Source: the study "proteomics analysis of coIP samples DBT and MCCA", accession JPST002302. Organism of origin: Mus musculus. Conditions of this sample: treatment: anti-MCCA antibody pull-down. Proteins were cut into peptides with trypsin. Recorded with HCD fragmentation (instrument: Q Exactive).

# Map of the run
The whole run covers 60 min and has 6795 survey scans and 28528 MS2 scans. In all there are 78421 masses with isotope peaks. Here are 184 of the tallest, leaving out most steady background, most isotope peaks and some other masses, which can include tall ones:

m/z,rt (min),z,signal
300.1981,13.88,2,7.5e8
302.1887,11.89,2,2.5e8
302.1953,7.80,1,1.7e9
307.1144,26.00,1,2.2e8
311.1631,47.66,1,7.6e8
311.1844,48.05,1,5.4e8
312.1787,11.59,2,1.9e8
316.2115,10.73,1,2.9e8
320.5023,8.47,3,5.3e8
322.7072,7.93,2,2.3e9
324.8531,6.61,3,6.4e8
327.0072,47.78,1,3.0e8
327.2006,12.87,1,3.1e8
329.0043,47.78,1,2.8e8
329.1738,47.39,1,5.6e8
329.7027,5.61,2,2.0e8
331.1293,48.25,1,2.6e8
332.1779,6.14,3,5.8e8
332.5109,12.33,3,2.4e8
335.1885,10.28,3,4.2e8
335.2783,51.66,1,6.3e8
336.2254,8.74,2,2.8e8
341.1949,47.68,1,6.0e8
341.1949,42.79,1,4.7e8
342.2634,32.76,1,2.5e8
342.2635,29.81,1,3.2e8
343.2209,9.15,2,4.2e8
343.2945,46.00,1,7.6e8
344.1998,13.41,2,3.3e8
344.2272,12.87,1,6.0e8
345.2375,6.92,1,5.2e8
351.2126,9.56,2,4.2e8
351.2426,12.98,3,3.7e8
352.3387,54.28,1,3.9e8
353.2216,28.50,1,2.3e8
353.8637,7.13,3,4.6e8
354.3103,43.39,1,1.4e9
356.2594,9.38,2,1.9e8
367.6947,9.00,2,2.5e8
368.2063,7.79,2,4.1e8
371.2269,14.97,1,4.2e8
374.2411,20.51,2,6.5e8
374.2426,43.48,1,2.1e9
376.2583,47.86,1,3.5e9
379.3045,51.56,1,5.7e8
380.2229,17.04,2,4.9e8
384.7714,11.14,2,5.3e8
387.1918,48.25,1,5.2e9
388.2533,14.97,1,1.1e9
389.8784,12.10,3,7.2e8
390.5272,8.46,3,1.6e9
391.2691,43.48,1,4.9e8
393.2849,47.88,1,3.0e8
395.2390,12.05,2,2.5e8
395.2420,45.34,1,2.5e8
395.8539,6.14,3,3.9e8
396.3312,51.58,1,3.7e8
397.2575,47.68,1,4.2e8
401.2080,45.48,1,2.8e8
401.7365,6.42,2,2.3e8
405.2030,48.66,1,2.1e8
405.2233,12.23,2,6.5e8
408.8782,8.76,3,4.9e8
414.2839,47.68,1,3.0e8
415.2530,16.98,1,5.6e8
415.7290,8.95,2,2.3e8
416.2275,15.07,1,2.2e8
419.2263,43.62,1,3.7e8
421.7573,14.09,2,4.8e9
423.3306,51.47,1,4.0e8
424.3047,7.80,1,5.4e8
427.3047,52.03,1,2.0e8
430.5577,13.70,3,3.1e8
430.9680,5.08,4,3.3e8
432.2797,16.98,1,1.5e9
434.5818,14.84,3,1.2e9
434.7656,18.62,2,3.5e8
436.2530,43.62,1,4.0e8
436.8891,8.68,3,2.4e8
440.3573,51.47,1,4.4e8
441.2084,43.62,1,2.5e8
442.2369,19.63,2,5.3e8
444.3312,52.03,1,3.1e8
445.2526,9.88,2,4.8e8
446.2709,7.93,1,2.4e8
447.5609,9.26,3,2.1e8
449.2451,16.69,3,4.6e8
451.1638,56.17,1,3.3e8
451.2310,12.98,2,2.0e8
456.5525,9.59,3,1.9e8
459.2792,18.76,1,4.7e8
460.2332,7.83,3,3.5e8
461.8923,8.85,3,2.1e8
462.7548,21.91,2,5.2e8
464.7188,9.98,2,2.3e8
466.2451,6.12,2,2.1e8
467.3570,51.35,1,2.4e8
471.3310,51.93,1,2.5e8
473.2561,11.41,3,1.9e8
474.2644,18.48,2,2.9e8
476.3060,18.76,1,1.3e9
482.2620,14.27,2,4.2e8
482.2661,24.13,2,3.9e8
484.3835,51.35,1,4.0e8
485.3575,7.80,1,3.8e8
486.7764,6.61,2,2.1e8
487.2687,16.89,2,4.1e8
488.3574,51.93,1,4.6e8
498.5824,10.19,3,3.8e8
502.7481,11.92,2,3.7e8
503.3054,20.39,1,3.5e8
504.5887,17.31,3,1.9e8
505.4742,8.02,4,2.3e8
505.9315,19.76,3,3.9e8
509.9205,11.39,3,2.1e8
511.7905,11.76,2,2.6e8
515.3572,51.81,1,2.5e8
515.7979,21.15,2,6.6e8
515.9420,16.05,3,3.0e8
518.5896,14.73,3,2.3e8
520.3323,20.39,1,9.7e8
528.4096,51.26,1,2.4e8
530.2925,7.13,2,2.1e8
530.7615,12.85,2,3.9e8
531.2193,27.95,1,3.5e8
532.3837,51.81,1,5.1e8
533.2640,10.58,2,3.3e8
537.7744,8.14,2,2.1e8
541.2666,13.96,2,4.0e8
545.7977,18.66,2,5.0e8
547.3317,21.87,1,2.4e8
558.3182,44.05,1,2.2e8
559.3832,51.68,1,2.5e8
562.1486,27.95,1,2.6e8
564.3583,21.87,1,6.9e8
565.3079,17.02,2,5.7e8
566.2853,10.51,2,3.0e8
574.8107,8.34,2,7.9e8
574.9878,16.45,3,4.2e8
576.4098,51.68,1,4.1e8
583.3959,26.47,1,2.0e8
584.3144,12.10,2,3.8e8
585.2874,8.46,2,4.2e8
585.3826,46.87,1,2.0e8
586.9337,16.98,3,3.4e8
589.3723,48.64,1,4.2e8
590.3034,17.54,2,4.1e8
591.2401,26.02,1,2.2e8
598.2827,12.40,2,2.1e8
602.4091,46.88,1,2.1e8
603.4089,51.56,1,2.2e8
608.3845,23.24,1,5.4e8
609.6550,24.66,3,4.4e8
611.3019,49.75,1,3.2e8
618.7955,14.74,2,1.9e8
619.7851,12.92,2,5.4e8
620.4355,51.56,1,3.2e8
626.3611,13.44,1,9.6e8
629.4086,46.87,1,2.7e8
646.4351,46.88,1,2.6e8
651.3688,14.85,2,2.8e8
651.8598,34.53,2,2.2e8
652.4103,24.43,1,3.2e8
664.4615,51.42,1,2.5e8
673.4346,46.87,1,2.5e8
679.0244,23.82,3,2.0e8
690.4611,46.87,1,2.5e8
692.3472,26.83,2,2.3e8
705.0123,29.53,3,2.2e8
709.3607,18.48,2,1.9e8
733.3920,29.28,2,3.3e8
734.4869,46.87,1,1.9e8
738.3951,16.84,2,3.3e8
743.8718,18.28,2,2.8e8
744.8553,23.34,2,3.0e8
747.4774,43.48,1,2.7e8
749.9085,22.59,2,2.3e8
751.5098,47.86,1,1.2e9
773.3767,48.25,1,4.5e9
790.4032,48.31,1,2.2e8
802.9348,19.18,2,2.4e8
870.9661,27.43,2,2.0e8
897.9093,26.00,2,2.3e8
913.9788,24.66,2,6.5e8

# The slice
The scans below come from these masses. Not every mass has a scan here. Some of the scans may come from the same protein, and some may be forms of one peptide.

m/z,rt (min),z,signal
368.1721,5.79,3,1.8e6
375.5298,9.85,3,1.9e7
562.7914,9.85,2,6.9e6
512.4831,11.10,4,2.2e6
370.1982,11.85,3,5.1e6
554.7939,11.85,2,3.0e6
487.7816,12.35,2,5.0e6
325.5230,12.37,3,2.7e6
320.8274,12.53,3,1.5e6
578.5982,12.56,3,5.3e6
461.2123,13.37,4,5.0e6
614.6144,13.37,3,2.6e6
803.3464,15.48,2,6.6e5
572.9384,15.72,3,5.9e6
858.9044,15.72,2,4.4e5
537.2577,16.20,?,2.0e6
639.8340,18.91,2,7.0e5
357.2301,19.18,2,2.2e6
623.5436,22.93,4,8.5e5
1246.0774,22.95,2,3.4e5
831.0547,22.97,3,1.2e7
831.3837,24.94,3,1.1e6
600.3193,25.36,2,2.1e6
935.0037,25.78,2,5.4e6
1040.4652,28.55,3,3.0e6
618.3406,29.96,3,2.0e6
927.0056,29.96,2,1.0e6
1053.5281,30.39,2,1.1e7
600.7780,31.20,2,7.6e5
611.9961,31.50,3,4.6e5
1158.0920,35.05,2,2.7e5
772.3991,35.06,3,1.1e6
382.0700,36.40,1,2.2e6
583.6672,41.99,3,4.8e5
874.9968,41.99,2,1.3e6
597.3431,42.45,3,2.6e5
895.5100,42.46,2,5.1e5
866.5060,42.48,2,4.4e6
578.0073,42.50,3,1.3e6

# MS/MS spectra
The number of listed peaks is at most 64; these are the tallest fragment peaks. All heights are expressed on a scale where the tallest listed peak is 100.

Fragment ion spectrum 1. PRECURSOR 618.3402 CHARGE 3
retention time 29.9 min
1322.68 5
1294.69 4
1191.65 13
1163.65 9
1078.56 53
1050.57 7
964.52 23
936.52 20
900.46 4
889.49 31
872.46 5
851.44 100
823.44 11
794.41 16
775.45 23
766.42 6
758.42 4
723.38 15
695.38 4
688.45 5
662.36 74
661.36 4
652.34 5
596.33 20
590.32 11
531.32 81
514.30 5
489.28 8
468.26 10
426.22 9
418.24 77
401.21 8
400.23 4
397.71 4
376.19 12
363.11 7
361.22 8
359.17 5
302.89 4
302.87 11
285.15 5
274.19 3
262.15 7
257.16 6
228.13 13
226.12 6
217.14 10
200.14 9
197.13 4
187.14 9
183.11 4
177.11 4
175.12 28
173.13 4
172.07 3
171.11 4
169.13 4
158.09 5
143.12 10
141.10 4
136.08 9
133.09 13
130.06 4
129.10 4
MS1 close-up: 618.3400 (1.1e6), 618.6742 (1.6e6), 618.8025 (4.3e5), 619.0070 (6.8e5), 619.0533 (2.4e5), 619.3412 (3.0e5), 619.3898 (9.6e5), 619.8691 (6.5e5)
Top hit: [Gln->pyro-Glu]-QISRPSAAGINLMIGSVR
Assignment confidence: 99%
Alternative assignments: nothing close
Protein: ATP-dependent RNA helicase A (Dhx9, O70133)
Peak labels:
y1+ 175.12
y2+ 274.19
y3+ 361.22
y4+ 418.24
y5+ 531.32
y6+ 662.36
y7+ 775.45
y8+ 889.49
b4+ 468.26
b6+ 652.34
b7+ 723.38
b8+ 794.41
b8++ 397.71
b9+ 851.44
b9++ 426.22
b10+ 964.52
b11+ 1078.56
b12+ 1191.65
b12++ 596.33
b13+ 1322.68
y1-NH3+ 158.09
y2-NH3+ 257.16
y4-H2O+ 400.23
y4-NH3+ 401.21
y5-NH3+ 514.30
y7-NH3+ 758.42
y8-NH3+ 872.46
b4-NH3++ 226.12
a2+ 197.13
a7+ 695.38
a8+ 766.42
a9+ 823.44
a10+ 936.52
a11+ 1050.57
a12+ 1163.65
a13+ 1294.69
internal GI-CO 143.12
internal GI 171.11
internal IN-CO 200.14
internal IN 228.13
internal GIN 285.15
internal NLM 359.17

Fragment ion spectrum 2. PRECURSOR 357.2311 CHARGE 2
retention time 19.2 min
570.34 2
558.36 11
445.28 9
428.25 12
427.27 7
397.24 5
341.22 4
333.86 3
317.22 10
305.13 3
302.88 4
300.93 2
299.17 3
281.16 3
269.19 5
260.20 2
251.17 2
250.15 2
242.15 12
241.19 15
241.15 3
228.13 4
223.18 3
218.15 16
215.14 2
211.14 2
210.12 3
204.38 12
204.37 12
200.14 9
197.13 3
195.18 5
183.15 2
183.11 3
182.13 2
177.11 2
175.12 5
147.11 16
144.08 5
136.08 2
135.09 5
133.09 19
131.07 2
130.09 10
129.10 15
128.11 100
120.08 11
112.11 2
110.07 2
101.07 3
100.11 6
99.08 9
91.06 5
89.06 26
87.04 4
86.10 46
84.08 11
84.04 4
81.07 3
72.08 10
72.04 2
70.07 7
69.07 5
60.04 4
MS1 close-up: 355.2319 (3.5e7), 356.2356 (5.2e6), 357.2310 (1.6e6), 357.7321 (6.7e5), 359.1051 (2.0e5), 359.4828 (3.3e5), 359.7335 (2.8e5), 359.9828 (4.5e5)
Top hit: [Acetyl]-ILGAVAK
Assignment confidence: 85%
Alternative assignments: nothing close
Protein: Vinculin (Vcl, Q64727)
Peak labels:
y1+ 147.11
y2+ 218.15
y3+ 317.22
y5+ 445.28
y6+ 558.36
b2+ 269.19
b4+ 397.24
y1-H2O+ 129.10
y1-NH3+ 130.09
y2-H2O+ 200.14
y5-NH3+ 428.25
b2-H2O+ 251.17
a1+ 128.11
a2+ 241.19
internal GAV 228.13
internal LGA 242.15
internal GAVA 299.17
internal LGAV 341.22
imm V 72.08
imm K-NH3 84.08
imm L/I 86.10

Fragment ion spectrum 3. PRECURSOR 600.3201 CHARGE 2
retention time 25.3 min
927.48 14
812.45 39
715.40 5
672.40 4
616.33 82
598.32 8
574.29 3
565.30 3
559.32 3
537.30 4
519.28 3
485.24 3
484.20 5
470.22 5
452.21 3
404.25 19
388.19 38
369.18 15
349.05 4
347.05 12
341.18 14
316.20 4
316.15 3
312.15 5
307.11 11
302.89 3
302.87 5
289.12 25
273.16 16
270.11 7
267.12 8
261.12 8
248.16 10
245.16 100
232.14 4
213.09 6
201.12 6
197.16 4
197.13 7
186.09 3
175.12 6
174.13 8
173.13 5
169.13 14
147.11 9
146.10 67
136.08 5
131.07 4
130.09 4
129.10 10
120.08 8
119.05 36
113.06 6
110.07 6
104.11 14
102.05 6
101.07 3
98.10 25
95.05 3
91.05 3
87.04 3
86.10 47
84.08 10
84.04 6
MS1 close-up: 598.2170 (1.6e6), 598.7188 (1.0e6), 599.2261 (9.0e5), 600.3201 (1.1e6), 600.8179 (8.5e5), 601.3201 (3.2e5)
Top hit: [Delta:H(2)C(2)]-VFDPVPDGVTK
Assignment confidence: 90%
Alternative assignments: nothing close
Protein: ATP-dependent RNA helicase A (Dhx9, O70133)
Peak labels:
y1+ 147.11
y2+ 248.16
y4+ 404.25
y5+ 519.28
y6+ 616.33
y7+ 715.40
y8+ 812.45
y9+ 927.48
b2+ 273.16
b3+ 388.19
b4+ 485.24
y1-H2O+ 129.10
y1-NH3+ 130.09
y6-H2O+ 598.32
a1+ 98.10
a2+ 245.16
internal PV-CO 169.13
internal VT-CO 173.13
internal PV 197.13
internal VT 201.12
internal DP 213.09
internal PDG 270.11
internal DPV 312.15
internal VPDG 369.18
internal PDGVT 470.22
internal PVPDGV 565.30
imm K-NH3 84.08
imm F 120.08

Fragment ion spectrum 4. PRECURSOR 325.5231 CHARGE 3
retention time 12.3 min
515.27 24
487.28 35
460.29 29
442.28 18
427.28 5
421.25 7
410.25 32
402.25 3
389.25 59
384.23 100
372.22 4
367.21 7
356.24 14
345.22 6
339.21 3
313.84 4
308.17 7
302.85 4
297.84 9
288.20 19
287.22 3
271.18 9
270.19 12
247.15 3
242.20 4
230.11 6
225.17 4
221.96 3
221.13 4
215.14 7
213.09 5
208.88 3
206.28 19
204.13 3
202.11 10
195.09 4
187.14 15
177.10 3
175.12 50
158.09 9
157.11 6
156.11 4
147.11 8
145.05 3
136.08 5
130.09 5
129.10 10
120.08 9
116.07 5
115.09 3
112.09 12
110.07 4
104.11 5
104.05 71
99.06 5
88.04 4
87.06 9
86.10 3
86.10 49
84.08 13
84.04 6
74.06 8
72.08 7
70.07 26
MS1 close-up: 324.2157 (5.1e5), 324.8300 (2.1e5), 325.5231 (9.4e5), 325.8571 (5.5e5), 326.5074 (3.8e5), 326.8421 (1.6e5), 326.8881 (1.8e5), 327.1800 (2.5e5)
Top hit: RLNMATLR
Assignment confidence: 99%
Alternative assignments: nothing close
Protein: ATP-dependent RNA helicase A (Dhx9, O70133)
Peak labels:
y1+ 175.12
y2+ 288.20
y3+ 389.25
y4+ 460.29
b2+ 270.19
b3+ 384.23
b4+ 515.27
y1-H2O+ 157.11
y1-NH3+ 158.09
y2-NH3+ 271.18
y3-NH3+ 372.22
y4-H2O+ 442.28
b3-NH3+ 367.21
a2+ 242.20
a3+ 356.24
a4+ 487.28
internal TL-CO 187.14
internal TL 215.14
imm T 74.06
imm L/I 86.10
imm N 87.06
imm M 104.05
imm R-NH3 112.09

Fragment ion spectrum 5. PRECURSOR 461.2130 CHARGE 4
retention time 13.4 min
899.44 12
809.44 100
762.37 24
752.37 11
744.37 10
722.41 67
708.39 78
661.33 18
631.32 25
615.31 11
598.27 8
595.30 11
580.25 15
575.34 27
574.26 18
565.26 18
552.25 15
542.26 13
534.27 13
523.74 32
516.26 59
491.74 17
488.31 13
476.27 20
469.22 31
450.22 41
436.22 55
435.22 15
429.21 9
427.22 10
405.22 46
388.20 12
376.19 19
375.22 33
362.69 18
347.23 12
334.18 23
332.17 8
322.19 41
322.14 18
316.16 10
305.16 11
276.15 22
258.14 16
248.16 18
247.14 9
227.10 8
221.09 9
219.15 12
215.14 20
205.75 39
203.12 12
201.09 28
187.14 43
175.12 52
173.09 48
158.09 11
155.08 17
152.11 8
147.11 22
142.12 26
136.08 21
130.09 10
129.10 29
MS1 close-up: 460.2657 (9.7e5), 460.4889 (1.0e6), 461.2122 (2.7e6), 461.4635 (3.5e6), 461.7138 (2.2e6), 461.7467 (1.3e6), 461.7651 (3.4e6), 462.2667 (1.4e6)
Top hit: FDRLETHM[Oxidation]TPEM[Oxidation]FR
Assignment confidence: 99%
Alternative assignments: nothing close
Protein: ATP-dependent RNA helicase A (Dhx9, O70133)
Peak labels:
y1+ 175.12
y2+ 322.19
y3+ 469.22
y4+ 598.27
b5+ 661.33
b6+ 762.37
b7+ 899.44
b7++ 450.22
b8++ 523.74
b9++ 574.26
y1-NH3+ 158.09
y2-NH3+ 305.16
y3-CH4SO+ 405.22
y4-CH4SO+ 534.27
y4-H2O+ 580.25
y5-CH4SO+ 631.32
b6-H2O+ 744.37
b9-H2O++ 565.26

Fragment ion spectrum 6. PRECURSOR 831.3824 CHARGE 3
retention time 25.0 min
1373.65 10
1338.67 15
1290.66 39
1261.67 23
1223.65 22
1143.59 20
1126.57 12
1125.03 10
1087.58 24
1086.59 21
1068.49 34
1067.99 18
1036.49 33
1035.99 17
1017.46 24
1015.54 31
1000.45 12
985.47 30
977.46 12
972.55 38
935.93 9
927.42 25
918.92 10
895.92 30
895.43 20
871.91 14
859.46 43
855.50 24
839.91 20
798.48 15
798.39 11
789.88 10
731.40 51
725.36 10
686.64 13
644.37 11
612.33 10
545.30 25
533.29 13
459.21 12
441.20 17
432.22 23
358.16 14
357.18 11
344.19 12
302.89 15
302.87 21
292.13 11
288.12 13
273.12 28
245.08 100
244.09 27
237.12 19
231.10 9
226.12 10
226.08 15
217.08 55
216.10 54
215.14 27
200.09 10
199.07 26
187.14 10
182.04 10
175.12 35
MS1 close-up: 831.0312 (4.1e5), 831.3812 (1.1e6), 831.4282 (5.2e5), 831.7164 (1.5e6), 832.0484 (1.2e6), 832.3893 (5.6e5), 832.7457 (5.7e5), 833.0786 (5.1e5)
Top hit: N[Deamidated]ELTYQM[Oxidation]EQDHNLQSVLQER
Assignment confidence: 90%
Alternative assignments: nothing close
Protein: ATP-dependent RNA helicase A (Dhx9, O70133)
Peak labels:
y1+ 175.12
y3+ 432.22
y4+ 545.30
y5+ 644.37
y6+ 731.40
y7+ 859.46
y8+ 972.55
y9+ 1086.59
y10+ 1223.65
y10++ 612.33
y11+ 1338.67
y13++ 798.39
y14++ 871.91
y15++ 935.93
y16++ 1017.46
y17++ 1067.99
b2+ 245.08
b3+ 358.16
b4+ 459.21
y13-NH3++ 789.88
y14-CH4SO++ 839.91
y15-NH3++ 927.42
y16-CH4SO++ 985.47
y17-CH4SO++ 1035.99
b4-H2O+ 441.20
a2+ 217.08
internal LT-CO 187.14
internal LT 215.14
internal QS 216.10
internal QD 244.09
internal YQ 292.13
y17-CH4SO++ iso1 1036.49
y17++ iso1 1068.49

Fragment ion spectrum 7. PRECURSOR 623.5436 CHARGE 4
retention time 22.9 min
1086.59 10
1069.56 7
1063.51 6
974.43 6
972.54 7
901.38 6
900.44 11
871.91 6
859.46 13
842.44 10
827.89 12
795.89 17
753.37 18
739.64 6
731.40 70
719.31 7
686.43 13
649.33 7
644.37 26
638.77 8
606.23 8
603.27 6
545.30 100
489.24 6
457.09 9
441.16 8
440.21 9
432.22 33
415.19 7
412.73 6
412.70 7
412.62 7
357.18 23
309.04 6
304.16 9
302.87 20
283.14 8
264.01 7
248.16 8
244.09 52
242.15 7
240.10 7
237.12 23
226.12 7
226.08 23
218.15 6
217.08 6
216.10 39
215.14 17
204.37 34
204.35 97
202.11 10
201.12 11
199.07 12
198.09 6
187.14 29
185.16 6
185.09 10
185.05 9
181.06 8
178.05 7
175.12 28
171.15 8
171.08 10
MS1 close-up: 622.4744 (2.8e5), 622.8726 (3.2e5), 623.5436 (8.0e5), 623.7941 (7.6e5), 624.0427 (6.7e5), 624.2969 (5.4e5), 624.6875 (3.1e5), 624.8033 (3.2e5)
Relative to scan 6, this peptide measures about 0.98 Da lighter. The peaks in common include that scan's y3+, y4+, y5+, y6+, y7+, y8+, y9+ and y14++. Shifted by that mass: that scan's b2+ to 244.09, b3+ to 357.18.
Top hit: NELTYQM[Oxidation]EQDHNLQSVLQER
Assignment confidence: 99%
Alternative assignments: nothing close
Protein: ATP-dependent RNA helicase A (Dhx9, O70133)
Peak labels:
y1+ 175.12
y2+ 304.16
y3+ 432.22
y4+ 545.30
y5+ 644.37
y6+ 731.40
y7+ 859.46
y8+ 972.54
y9+ 1086.59
y14++ 871.91
b2+ 244.09
b3+ 357.18
y3-NH3+ 415.19
y7-NH3+ 842.44
y9-NH3+ 1069.56
b2-H2O+ 226.08
b4-H2O+ 440.21
b5-H2O+ 603.27
a2+ 216.10
internal LT-CO 187.14
internal LT 215.14
internal LQ 242.15

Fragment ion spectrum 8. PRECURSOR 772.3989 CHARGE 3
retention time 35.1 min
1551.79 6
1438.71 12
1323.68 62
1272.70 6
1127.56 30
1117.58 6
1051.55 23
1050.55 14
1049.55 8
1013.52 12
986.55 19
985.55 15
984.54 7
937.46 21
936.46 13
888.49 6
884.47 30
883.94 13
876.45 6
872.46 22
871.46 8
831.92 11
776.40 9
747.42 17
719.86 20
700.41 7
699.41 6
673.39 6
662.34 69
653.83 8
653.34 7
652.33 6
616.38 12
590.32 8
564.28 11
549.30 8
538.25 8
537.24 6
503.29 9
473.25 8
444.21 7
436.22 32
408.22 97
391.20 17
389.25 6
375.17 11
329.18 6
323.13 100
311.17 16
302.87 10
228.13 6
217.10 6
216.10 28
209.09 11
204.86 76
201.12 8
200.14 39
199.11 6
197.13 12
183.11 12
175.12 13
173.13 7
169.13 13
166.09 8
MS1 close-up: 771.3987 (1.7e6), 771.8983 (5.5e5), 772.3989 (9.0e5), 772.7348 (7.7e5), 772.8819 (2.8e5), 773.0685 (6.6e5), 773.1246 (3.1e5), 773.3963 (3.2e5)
Top hit: [Gln->pyro-Glu]-QPNIISQLDPVNEHMLNTIR
Assignment confidence: 99%
Alternative assignments: nothing close
Protein: ATP-dependent RNA helicase A (Dhx9, O70133)
Peak labels:
y1+ 175.12
y3+ 389.25
y4+ 503.29
y5+ 616.38
y6+ 747.42
y7+ 884.47
y8+ 1013.52
y9+ 1127.56
y9++ 564.28
y11+ 1323.68
y11++ 662.34
y12+ 1438.71
y12++ 719.86
y13+ 1551.79
y13++ 776.40
y15++ 883.94
b2+ 209.09
b3+ 323.13
b4+ 436.22
b5+ 549.30
y11-H2O++ 653.34
y11-NH3++ 653.83
y14-NH3++ 831.92
a4+ 408.22
internal PV-CO 169.13
internal IS-CO 173.13
internal IS-H2O 183.11
internal PV 197.13
internal NI-CO 200.14
internal IS 201.12
internal SQ 216.10
internal NI 228.13
internal PVN 311.17
internal ISQ 329.18
internal SQLD 444.21

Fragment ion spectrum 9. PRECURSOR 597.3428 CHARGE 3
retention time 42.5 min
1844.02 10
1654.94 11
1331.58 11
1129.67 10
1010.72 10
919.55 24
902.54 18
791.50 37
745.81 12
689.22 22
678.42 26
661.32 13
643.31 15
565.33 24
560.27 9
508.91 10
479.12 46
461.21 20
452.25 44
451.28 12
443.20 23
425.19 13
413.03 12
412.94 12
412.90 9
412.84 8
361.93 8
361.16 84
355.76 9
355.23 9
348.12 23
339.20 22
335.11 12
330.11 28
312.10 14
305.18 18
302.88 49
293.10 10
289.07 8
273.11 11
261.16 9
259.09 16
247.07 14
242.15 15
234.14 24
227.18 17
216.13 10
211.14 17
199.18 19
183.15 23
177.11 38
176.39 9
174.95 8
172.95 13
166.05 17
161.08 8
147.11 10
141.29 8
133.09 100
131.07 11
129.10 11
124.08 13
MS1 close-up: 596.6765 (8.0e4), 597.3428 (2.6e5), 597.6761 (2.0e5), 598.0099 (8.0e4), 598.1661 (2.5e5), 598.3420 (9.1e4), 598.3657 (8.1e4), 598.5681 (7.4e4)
Top hit: [Acetyl]-GM[Oxidation]TLVTPLQLLLFASK
Assignment confidence: 90%
Alternative assignments: nothing close
Protein: ATP-dependent RNA helicase A (Dhx9, O70133)
Peak labels:
y1+ 147.11
y2+ 234.14
y3+ 305.18
y4+ 452.25
y5+ 565.33
y6+ 678.42
y7+ 791.50
y8+ 919.55
b2+ 247.07
b3+ 348.12
b4+ 461.21
b5+ 560.27
b6+ 661.32
y1-H2O+ 129.10
y2-H2O+ 216.13
y8-NH3+ 902.54
y8-H2O++ 451.28
b3-H2O+ 330.11
b4-H2O+ 443.20
b6-H2O+ 643.31
internal PLQ 339.20
internal LQL 355.23

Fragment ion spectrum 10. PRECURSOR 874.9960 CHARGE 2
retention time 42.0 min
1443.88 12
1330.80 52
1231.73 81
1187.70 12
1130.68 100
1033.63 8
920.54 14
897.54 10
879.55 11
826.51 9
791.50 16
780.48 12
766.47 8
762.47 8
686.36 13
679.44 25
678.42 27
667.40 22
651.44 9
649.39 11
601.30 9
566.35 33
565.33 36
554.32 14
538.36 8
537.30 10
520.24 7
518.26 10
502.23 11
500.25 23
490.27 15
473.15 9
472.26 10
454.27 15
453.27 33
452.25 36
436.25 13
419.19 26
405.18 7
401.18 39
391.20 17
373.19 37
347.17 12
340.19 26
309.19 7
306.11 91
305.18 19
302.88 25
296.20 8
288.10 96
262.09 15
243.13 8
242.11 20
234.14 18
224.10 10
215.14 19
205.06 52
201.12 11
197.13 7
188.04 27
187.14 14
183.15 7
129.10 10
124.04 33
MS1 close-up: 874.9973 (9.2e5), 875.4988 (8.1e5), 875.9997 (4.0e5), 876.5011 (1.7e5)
Against scan 9, the neutral mass is about 41.03 Da lighter. Shared peaks include that scan's y2+, y3+, y4+, y5+, y6+ and y7+.
Top hit: GM[Oxidation]TLVTPLQ[Deamidated]LLLFASK
Assignment confidence: 99%
Alternative assignments: nothing close
Protein: ATP-dependent RNA helicase A (Dhx9, O70133)
Peak labels:
y2+ 234.14
y3+ 305.18
y4+ 452.25
y5+ 565.33
y6+ 678.42
y7+ 791.50
y8+ 920.54
y9+ 1033.63
y10+ 1130.68
y11+ 1231.73
y12+ 1330.80
y13+ 1443.88
b2+ 205.06
b3+ 306.11
b4+ 419.19
b5+ 518.26
y1-H2O+ 129.10
b3-CH4SO+ 242.11
b3-H2O+ 288.10
b4-H2O+ 401.18
b5-CH4SO+ 454.27
b5-H2O+ 500.25
b6-H2O+ 601.30
a4+ 391.20
a5+ 490.27
internal TL-CO 187.14
internal TL-H2O 197.13
internal VT 201.12
internal TL 215.14
internal LQ[Deamidated] 243.13
internal PLQ[Deamidated] 340.19
internal PLQ[Deamidated]L 453.27
internal PLQ[Deamidated]LL 566.35
internal PLQ[Deamidated]LLL 679.44

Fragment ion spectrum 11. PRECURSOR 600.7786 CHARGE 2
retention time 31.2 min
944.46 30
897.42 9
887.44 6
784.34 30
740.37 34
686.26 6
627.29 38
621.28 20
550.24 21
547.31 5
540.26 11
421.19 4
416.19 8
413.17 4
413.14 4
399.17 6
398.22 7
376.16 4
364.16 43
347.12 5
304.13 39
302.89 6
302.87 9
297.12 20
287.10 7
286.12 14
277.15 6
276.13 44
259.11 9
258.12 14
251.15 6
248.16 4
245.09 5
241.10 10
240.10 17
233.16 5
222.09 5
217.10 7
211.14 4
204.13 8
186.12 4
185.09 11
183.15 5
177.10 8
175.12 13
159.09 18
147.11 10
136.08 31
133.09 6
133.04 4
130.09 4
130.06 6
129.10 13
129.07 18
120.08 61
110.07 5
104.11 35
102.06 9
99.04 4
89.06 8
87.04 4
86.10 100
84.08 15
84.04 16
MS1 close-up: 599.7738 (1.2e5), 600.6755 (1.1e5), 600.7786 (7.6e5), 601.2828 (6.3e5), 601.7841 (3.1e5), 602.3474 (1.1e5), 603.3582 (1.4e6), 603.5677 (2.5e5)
Top hit: [Acetyl]-NFLYAWC[Carbamidomethyl]GK
Assignment confidence: 55%
Alternative assignments: nothing close
Protein: ATP-dependent RNA helicase A (Dhx9, O70133), if the peptide is right
Peak labels:
y1+ 147.11
y2+ 204.13
y3+ 364.16
y4+ 550.24
y5+ 621.28
y6+ 784.34
y7+ 897.42
b2+ 304.13
y1-H2O+ 129.10
y1-NH3+ 130.09
y2-H2O+ 186.12
b2-H2O+ 286.12
b2-NH3+ 287.10
a1+ 129.07
a2+ 276.13
internal AW 258.12
internal LY 277.15
internal WC[Carbamidomethyl] 347.12
internal YAW 421.19
imm K-NH3 84.08
imm L/I 86.10
imm F 120.08
imm C(cam) 133.04
imm Y 136.08
imm W 159.09

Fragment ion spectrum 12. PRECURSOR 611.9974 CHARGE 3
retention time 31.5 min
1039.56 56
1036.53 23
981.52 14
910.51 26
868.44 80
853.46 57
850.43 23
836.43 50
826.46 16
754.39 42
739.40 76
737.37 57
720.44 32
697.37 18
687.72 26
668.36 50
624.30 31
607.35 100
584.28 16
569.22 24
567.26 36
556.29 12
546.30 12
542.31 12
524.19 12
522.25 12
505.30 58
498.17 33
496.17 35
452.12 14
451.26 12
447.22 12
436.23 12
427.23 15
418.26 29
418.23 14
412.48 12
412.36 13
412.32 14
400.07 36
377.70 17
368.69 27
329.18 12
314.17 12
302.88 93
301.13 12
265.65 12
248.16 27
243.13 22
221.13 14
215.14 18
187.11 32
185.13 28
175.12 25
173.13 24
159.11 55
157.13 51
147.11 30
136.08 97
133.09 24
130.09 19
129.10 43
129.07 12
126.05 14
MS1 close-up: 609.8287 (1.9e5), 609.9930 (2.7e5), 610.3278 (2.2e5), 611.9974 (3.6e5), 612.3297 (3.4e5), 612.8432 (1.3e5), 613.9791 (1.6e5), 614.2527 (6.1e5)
Top hit: [Acetyl]-QLYHLGVIEAYSGLTK
Assignment confidence: 75%
Alternative assignments: nothing close
Protein: ATP-dependent RNA helicase A (Dhx9, O70133), if the peptide is right
Peak labels:
y1+ 147.11
y2+ 248.16
y4+ 418.26
y5+ 505.30
y6+ 668.36
y7+ 739.40
y8+ 868.44
y9+ 981.52
b3+ 447.22
b4+ 584.28
b5+ 697.37
b6+ 754.39
b6++ 377.70
b7+ 853.46
b7++ 427.23
b13++ 737.37
y1-H2O+ 129.10
y1-NH3+ 130.09
y8-H2O+ 850.43
b4-NH3+ 567.26
b6-H2O++ 368.69
b7-NH3+ 836.43
b7-H2O++ 418.23
a4+ 556.29
internal LT 215.14
internal IE 243.13
internal YH 301.13
internal IEA 314.17
imm Y 136.08

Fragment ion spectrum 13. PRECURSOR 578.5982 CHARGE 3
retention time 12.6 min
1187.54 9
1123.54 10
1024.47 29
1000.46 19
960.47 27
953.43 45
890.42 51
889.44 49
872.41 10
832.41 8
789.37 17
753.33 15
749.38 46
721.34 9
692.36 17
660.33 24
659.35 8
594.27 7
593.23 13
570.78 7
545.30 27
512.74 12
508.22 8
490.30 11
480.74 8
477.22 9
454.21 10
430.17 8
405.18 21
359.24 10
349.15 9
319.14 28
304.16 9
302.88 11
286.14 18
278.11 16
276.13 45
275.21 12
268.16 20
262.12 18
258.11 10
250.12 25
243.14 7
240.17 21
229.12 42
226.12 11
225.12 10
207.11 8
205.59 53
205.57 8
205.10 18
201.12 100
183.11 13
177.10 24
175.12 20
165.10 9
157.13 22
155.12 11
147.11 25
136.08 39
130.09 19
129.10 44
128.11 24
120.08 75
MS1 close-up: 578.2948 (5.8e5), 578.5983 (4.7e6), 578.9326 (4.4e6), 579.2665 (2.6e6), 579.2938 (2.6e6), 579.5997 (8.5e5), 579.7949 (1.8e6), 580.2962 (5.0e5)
Top hit: VEGFNYAGM[Oxidation]GN[Deamidated]STNKK
Assignment confidence: 80%
Alternative assignments: VEGFNYAGM[Oxidation]GNSTN[Deamidated]KK 15%
The doubt is over which residue is modified.
Protein: ATP-dependent RNA helicase A (Dhx9, O70133)
Peak labels, taking the likeliest candidate:
y1+ 147.11
y2+ 275.21
y4+ 490.30
y6+ 692.36
y7+ 749.38
y9+ 953.43
y9++ 477.22
y10+ 1024.47
y10++ 512.74
y11+ 1187.54
y11++ 594.27
y14++ 753.33
b2+ 229.12
b3+ 286.14
y1-H2O+ 129.10
y1-NH3+ 130.09
y8-CH4SO+ 832.41
y9-CH4SO+ 889.44
y10-CH4SO+ 960.47
y10-CH4SO++ 480.74
y11-CH4SO+ 1123.54
y14-CH4SO++ 721.34
a2+ 201.12
internal GFN 319.14
internal NYA 349.15
imm F 120.08
imm Y 136.08

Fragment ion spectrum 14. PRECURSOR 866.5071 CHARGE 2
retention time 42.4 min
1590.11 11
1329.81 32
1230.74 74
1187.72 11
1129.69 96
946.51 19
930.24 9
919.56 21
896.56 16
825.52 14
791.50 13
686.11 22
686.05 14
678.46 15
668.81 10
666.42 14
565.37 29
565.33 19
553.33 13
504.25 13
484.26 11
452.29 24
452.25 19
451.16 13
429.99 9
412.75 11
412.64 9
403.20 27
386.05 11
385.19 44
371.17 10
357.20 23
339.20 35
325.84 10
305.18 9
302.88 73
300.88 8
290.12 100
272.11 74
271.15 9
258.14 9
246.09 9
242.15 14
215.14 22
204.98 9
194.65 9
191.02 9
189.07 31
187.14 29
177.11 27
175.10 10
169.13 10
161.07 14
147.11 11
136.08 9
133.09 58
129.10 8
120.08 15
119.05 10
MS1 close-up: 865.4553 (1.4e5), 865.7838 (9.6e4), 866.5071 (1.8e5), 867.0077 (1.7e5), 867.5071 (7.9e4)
Relative to scan 10, this peptide measures about 16.98 Da lighter. The peaks in common include that scan's y3+, y4+, y5+ and y7+.
Top hit: GMTLVTPLQLLLFASK
Assignment confidence: 99%
Alternative assignments: nothing close
Protein: ATP-dependent RNA helicase A (Dhx9, O70133)
Peak labels:
y1+ 147.11
y3+ 305.18
y4+ 452.25
y5+ 565.33
y7+ 791.50
y8+ 919.56
y10+ 1129.69
y11+ 1230.74
y12+ 1329.81
b2+ 189.07
b3+ 290.12
b4+ 403.20
y1-H2O+ 129.10
b3-H2O+ 272.11
b4-H2O+ 385.19
b5-H2O+ 484.26
a2+ 161.07
internal TL-CO 187.14
internal TL 215.14
internal LQ 242.15
internal PLQ 339.20
internal PLQL 452.29
internal PLQLL 565.37
imm F 120.08

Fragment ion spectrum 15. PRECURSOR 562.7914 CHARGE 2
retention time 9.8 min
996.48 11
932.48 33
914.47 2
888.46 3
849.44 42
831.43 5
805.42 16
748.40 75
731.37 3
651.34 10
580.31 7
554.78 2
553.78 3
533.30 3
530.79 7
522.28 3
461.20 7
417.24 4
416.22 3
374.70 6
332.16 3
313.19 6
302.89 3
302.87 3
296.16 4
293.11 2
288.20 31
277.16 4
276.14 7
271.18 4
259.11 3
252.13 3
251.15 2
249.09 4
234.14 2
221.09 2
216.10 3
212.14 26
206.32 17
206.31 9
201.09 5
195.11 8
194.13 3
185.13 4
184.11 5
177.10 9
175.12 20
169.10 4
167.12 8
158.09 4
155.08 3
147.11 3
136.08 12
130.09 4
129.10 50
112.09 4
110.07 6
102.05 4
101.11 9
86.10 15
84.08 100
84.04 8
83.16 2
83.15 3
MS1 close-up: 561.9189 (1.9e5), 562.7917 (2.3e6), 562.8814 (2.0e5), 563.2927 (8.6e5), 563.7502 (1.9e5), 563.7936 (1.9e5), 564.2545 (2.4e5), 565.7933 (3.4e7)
Top hit: KM[Oxidation]TPAYEIR
Assignment confidence: 99%
Alternative assignments: nothing close
Protein: ATP-dependent RNA helicase A (Dhx9, O70133)
Peak labels:
y1+ 175.12
y2+ 288.20
y3+ 417.24
y4+ 580.31
y5+ 651.34
y6+ 748.40
y6++ 374.70
y7+ 849.44
y8+ 996.48
b2+ 276.14
y1-NH3+ 158.09
y2-NH3+ 271.18
y6-NH3+ 731.37
y7-H2O+ 831.43
y7-H2O++ 416.22
y8-CH4SO+ 932.48
b2-CH4SO+ 212.14
b2-NH3+ 259.11
b3-CH4SO+ 313.19
a1+ 101.11
parent-CH4SO++ 530.79
parent-H2O++ 553.78
internal PA 169.10
internal M[Oxidation]T-CO 221.09
internal M[Oxidation]T 249.09
internal YE 293.11
internal PAY 332.16
internal PAYE 461.20
imm E-H2O 84.04
imm K-NH3 84.08
imm L/I 86.10
imm E 102.05
imm R-NH3 112.09
imm Y 136.08

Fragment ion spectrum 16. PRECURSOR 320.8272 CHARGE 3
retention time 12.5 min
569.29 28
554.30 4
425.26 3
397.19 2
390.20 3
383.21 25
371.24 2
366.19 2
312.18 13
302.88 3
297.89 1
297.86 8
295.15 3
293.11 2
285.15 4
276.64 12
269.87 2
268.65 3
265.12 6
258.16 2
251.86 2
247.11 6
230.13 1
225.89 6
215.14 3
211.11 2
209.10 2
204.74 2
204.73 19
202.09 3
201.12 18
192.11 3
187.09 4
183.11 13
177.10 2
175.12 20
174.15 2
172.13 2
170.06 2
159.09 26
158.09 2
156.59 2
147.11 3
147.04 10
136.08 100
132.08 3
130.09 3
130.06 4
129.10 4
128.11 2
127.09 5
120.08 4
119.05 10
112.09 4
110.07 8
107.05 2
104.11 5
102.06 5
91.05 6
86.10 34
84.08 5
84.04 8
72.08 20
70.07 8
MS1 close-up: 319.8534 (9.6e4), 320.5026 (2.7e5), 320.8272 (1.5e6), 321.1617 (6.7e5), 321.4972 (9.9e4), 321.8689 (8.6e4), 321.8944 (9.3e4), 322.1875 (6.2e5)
Top hit: YEVWAHR
Assignment confidence: 98%
Alternative assignments: nothing close
Protein: Alpha-mannosidase 2C1 (Man2c1, Q91W89)
Peak labels:
y1+ 175.12
y2+ 312.18
y2++ 156.59
y3+ 383.21
y3++ 192.11
y4+ 569.29
y4++ 285.15
b2+ 293.11
y1-NH3+ 158.09
y2-NH3+ 295.15
y3-NH3+ 366.19
y4-NH3++ 276.64
y6-H2O++ 390.20
a2+ 265.12
internal AH 209.10
imm V 72.08
imm E-H2O 84.04
imm E 102.06
imm H 110.07
imm R-NH3 112.09
imm Y 136.08
imm W 159.09

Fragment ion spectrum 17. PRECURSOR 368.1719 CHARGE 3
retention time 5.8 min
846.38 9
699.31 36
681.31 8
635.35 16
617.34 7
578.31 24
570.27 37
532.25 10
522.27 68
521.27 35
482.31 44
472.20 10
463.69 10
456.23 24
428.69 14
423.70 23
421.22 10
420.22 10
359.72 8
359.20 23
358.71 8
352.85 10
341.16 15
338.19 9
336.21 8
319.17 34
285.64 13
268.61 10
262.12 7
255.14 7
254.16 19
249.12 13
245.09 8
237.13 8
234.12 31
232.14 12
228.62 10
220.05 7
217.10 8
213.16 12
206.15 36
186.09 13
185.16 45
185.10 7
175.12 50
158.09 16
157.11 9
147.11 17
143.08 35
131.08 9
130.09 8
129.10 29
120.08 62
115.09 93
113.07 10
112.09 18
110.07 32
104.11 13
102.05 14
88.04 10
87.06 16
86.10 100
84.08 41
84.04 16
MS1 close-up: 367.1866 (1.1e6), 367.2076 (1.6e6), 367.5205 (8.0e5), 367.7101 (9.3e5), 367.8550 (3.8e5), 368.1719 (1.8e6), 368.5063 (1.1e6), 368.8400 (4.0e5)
Top hit: AANFENHSGR
Assignment confidence: 99%
Alternative assignments: nothing close
Protein: Vinculin (Vcl, Q64727)
Peak labels:
y1+ 175.12
y2+ 232.14
y3+ 319.17
y4+ 456.23
y4++ 228.62
y5+ 570.27
y5++ 285.64
y6+ 699.31
y7+ 846.38
y7++ 423.70
b2+ 143.08
y1-H2O+ 157.11
y1-NH3+ 158.09
y6-H2O+ 681.31
y6-H2O++ 341.16
y8-NH3++ 472.20
a2+ 115.09
imm E-H2O 84.04
imm N 87.06
imm E 102.05
imm H 110.07
imm R-NH3 112.09
imm F 120.08

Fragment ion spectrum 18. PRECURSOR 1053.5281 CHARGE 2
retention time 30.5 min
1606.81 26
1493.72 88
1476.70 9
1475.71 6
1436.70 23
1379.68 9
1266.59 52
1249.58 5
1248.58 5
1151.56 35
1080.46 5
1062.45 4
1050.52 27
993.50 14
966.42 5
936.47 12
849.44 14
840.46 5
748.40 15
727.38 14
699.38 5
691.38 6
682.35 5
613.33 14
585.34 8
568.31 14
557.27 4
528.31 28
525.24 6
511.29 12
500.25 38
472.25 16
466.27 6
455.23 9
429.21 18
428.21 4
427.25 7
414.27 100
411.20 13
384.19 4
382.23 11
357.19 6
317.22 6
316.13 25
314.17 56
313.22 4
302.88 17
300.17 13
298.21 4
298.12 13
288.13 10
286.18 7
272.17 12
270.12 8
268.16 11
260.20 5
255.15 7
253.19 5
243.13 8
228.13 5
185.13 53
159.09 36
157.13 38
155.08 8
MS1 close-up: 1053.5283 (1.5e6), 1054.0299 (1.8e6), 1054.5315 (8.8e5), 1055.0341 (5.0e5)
Top hit: unknown

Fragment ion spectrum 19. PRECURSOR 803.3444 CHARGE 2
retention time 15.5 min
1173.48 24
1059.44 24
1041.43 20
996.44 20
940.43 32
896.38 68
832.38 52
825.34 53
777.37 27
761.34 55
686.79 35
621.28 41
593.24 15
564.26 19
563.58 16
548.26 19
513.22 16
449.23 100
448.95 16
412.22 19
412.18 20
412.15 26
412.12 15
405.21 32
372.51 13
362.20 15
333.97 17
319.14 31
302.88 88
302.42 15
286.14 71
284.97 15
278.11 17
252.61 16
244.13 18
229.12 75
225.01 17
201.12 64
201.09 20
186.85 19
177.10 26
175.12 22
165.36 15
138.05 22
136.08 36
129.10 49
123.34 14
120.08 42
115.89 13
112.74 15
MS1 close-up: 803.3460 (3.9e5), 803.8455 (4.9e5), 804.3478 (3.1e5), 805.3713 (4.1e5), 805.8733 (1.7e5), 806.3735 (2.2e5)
Top hit: VEGFNYAGM[Oxidation]GN[Deamidated]STNK
Assignment confidence: 98%
Alternative assignments: nothing close
Protein: ATP-dependent RNA helicase A (Dhx9, O70133)
Peak labels:
y3+ 362.20
y4+ 449.23
y5+ 564.26
y6+ 621.28
y8+ 825.34
y9+ 896.38
y10+ 1059.44
y11+ 1173.48
b2+ 229.12
b3+ 286.14
y1-H2O+ 129.10
y2-NH3+ 244.13
y8-CH4SO+ 761.34
y9-CH4SO+ 832.38
y10-H2O+ 1041.43
a2+ 201.12
internal NY 278.11
internal GFN 319.14
imm F 120.08
imm Y 136.08

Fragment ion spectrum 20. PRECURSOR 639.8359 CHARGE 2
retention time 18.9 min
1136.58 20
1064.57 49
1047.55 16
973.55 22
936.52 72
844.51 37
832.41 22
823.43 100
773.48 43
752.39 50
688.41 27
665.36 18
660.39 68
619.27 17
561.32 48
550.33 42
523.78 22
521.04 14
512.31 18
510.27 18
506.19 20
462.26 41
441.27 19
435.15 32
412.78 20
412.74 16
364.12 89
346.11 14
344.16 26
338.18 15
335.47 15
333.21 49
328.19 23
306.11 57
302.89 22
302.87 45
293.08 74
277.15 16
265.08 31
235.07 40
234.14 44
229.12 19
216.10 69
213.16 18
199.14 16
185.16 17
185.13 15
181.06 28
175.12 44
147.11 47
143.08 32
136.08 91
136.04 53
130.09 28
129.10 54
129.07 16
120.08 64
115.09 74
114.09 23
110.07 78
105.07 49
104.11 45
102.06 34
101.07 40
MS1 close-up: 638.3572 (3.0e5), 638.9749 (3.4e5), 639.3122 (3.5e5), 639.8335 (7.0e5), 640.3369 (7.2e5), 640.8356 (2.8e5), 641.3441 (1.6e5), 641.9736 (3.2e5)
Top hit: AAM[Dioxidation]EALVVEVSK
Assignment confidence: 90%
Alternative assignments: nothing close
Protein: ATP-dependent RNA helicase A (Dhx9, O70133)
Peak labels:
y1+ 147.11
y2+ 234.14
y3+ 333.21
y4+ 462.26
y5+ 561.32
y6+ 660.39
y7+ 773.48
y8+ 844.51
y9+ 973.55
y10+ 1136.58
b2+ 143.08
b3+ 306.11
b4+ 435.15
b5+ 506.19
b6+ 619.27
y1-H2O+ 129.10
y1-NH3+ 130.09
a2+ 115.09
internal VVE 328.19
internal AM[Dioxidation]E-H2O 346.11
internal AM[Dioxidation]E 364.12
internal LVVE 441.27
imm E 102.06

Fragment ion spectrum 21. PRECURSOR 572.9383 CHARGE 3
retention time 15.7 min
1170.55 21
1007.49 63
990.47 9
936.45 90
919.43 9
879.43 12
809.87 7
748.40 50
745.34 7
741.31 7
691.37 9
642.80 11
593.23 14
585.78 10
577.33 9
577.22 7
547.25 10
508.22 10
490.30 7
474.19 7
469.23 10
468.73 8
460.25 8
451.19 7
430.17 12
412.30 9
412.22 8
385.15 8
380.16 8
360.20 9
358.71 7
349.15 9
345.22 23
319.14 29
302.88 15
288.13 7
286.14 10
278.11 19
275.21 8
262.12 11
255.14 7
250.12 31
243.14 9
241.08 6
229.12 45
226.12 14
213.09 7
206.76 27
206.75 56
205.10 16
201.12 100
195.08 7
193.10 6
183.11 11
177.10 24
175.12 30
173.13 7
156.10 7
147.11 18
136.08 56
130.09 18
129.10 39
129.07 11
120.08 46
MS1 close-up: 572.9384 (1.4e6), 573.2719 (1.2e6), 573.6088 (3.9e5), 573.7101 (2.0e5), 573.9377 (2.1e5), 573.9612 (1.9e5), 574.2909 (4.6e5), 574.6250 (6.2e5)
Compared with scan 19, the neutral mass is about 111.12 Da heavier. Shared peaks include scan 19's b2+ and b3+. Shifted by that mass: that scan's y8+ to 936.45 (y9+ here), y9+ to 1007.49 (y10+ here), y10+ to 1170.55 (y11+ here).
Top hit: VEGFNYAGMGNSTNKK
Assignment confidence: 99%
Alternative assignments: nothing close
Protein: ATP-dependent RNA helicase A (Dhx9, O70133)
Peak labels:
y1+ 147.11
y2+ 275.21
y4+ 490.30
y5+ 577.33
y6+ 691.37
y7+ 748.40
y8+ 879.43
y9+ 936.45
y9++ 468.73
y10+ 1007.49
y11+ 1170.55
y11++ 585.78
y12++ 642.80
b2+ 229.12
b3+ 286.14
b5+ 547.25
y1-H2O+ 129.10
y1-NH3+ 130.09
y9-NH3+ 919.43
y10-NH3+ 990.47
a2+ 201.12
internal AG 129.07
internal GF-CO 177.10
internal GF 205.10
internal NK 243.14
internal NY-CO 250.12
internal FN 262.12
internal NY 278.11
internal GFN 319.14
internal NYA 349.15
imm F 120.08
imm Y 136.08

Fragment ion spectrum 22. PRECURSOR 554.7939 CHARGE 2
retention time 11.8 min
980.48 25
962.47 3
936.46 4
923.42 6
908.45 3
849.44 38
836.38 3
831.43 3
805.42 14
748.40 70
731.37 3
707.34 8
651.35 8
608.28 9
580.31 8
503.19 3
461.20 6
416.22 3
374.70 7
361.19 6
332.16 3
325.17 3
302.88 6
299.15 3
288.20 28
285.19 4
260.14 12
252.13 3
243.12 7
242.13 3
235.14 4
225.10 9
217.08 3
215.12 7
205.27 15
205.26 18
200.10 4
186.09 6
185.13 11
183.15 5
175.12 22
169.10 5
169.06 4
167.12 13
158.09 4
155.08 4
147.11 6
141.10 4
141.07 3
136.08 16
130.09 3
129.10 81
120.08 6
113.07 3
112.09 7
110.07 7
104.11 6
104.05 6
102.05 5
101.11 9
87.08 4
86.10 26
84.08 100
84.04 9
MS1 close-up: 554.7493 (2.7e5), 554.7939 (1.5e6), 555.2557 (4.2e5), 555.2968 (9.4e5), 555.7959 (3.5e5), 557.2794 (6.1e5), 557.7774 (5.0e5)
Relative to scan 15, this peptide measures about 15.99 Da lighter. The peaks in common include that scan's y1+, y2+, y4+, y5+, y6+, y6++ and y7+. Moved by the same mass: scan 15's b2+ to 260.14, y8+ to 980.48.
Top hit: KMTPAYEIR
Assignment confidence: 99%
Alternative assignments: nothing close
Protein: ATP-dependent RNA helicase A (Dhx9, O70133)
Peak labels:
y1+ 175.12
y2+ 288.20
y4+ 580.31
y5+ 651.35
y6+ 748.40
y6++ 374.70
y7+ 849.44
y8+ 980.48
b2+ 260.14
b3+ 361.19
y1-NH3+ 158.09
y6-NH3+ 731.37
y7-H2O+ 831.43
y7-H2O++ 416.22
y8-H2O+ 962.47
b2-H2O+ 242.13
b2-NH3+ 243.12
a1+ 101.11
internal PA-CO 141.10
internal PA 169.10
internal PAY 332.16
internal PAYE 461.20
imm E-H2O 84.04
imm K-NH3 84.08
imm L/I 86.10
imm E 102.05
imm M 104.05
imm R-NH3 112.09
imm Y 136.08

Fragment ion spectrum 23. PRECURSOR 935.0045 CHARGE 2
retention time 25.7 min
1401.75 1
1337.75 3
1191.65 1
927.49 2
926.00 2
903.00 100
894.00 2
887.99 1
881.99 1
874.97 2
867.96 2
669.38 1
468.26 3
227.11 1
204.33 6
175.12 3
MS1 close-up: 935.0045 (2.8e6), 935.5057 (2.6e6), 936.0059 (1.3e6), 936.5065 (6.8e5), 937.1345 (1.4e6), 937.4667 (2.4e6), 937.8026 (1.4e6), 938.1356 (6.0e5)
Compared with scan 1, this peptide measures about 16.00 Da heavier. The peaks in common include scan 1's b4+, b12+ and y1+.
Top hit: [Gln->pyro-Glu]-QISRPSAAGINLM[Oxidation]IGSVR
Assignment confidence: 60%
Alternative assignments: nothing close
Protein: ATP-dependent RNA helicase A (Dhx9, O70133), if the peptide is right
Peak labels:
y1+ 175.12
y14+ 1401.75
b4+ 468.26
b12+ 1191.65
y14-CH4SO+ 1337.75
parent-CH4SO++ 903.00
parent-H2O++ 926.00

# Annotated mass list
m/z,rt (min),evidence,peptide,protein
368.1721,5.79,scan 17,AANFENHSGR,Vcl
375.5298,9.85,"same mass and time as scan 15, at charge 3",KM[Oxidation]TPAYEIR,Dhx9
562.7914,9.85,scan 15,KM[Oxidation]TPAYEIR,Dhx9
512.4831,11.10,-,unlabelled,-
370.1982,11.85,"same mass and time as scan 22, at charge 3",KMTPAYEIR,Dhx9
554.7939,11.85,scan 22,KMTPAYEIR,Dhx9
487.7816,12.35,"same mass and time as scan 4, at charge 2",RLNMATLR,Dhx9
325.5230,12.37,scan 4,RLNMATLR,Dhx9
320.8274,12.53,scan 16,YEVWAHR,Man2c1
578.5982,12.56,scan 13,VEGFNYAGM[Oxidation]GN[Deamidated]STNKK (site uncertain),Dhx9
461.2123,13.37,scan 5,FDRLETHM[Oxidation]TPEM[Oxidation]FR,Dhx9
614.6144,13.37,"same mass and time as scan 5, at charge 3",FDRLETHM[Oxidation]TPEM[Oxidation]FR,Dhx9
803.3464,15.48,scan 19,VEGFNYAGM[Oxidation]GN[Deamidated]STNK,Dhx9
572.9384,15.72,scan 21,VEGFNYAGMGNSTNKK,Dhx9
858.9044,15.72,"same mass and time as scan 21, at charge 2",VEGFNYAGMGNSTNKK,Dhx9
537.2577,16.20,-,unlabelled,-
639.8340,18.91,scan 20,AAM[Dioxidation]EALVVEVSK,Dhx9
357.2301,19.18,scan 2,[Acetyl]-ILGAVAK,Vcl
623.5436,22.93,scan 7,NELTYQM[Oxidation]EQDHNLQSVLQER,Dhx9
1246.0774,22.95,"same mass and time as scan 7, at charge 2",NELTYQM[Oxidation]EQDHNLQSVLQER,Dhx9
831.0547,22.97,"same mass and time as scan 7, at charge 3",NELTYQM[Oxidation]EQDHNLQSVLQER,Dhx9
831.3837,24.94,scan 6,N[Deamidated]ELTYQM[Oxidation]EQDHNLQSVLQER,Dhx9
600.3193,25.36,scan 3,[Delta:H(2)C(2)]-VFDPVPDGVTK,Dhx9
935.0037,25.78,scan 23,[Gln->pyro-Glu]-QISRPSAAGINLM[Oxidation]IGSVR (uncertain),"Dhx9, if the peptide is right"
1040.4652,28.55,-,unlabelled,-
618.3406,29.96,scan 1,[Gln->pyro-Glu]-QISRPSAAGINLMIGSVR,Dhx9
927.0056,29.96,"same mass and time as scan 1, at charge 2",[Gln->pyro-Glu]-QISRPSAAGINLMIGSVR,Dhx9
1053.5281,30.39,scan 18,unlabelled,-
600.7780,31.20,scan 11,[Acetyl]-NFLYAWC[Carbamidomethyl]GK (uncertain),"Dhx9, if the peptide is right"
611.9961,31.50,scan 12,[Acetyl]-QLYHLGVIEAYSGLTK (uncertain),"Dhx9, if the peptide is right"
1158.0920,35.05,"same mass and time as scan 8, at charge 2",[Gln->pyro-Glu]-QPNIISQLDPVNEHMLNTIR,Dhx9
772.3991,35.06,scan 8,[Gln->pyro-Glu]-QPNIISQLDPVNEHMLNTIR,Dhx9
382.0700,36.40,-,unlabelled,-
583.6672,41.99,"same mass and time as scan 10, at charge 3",GM[Oxidation]TLVTPLQ[Deamidated]LLLFASK,Dhx9
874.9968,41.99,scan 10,GM[Oxidation]TLVTPLQ[Deamidated]LLLFASK,Dhx9
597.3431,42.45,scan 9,[Acetyl]-GM[Oxidation]TLVTPLQLLLFASK,Dhx9
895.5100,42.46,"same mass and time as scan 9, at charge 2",[Acetyl]-GM[Oxidation]TLVTPLQLLLFASK,Dhx9
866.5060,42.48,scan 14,GMTLVTPLQLLLFASK,Dhx9
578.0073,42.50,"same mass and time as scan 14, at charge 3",GMTLVTPLQLLLFASK,Dhx9

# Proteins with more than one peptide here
- Scans 1, 3, 4, 5, 6, 7, 8, 9, 10, 13, 14, 15, 19, 20, 21 and 22: 11 peptides of ATP-dependent RNA helicase A (Dhx9, O70133). These scans cover residues 16-24, 40-55, 368-387, 700-710, 784-797, 946-953, 1060-1075 and 1106-1155 of its 1380 residues. Scans 11, 12 and 23 may belong here too.
- Scans 2 and 17: 2 peptides of Vinculin (Vcl, Q64727). These scans cover residues 630-639 and 824-830 of its 1066 residues.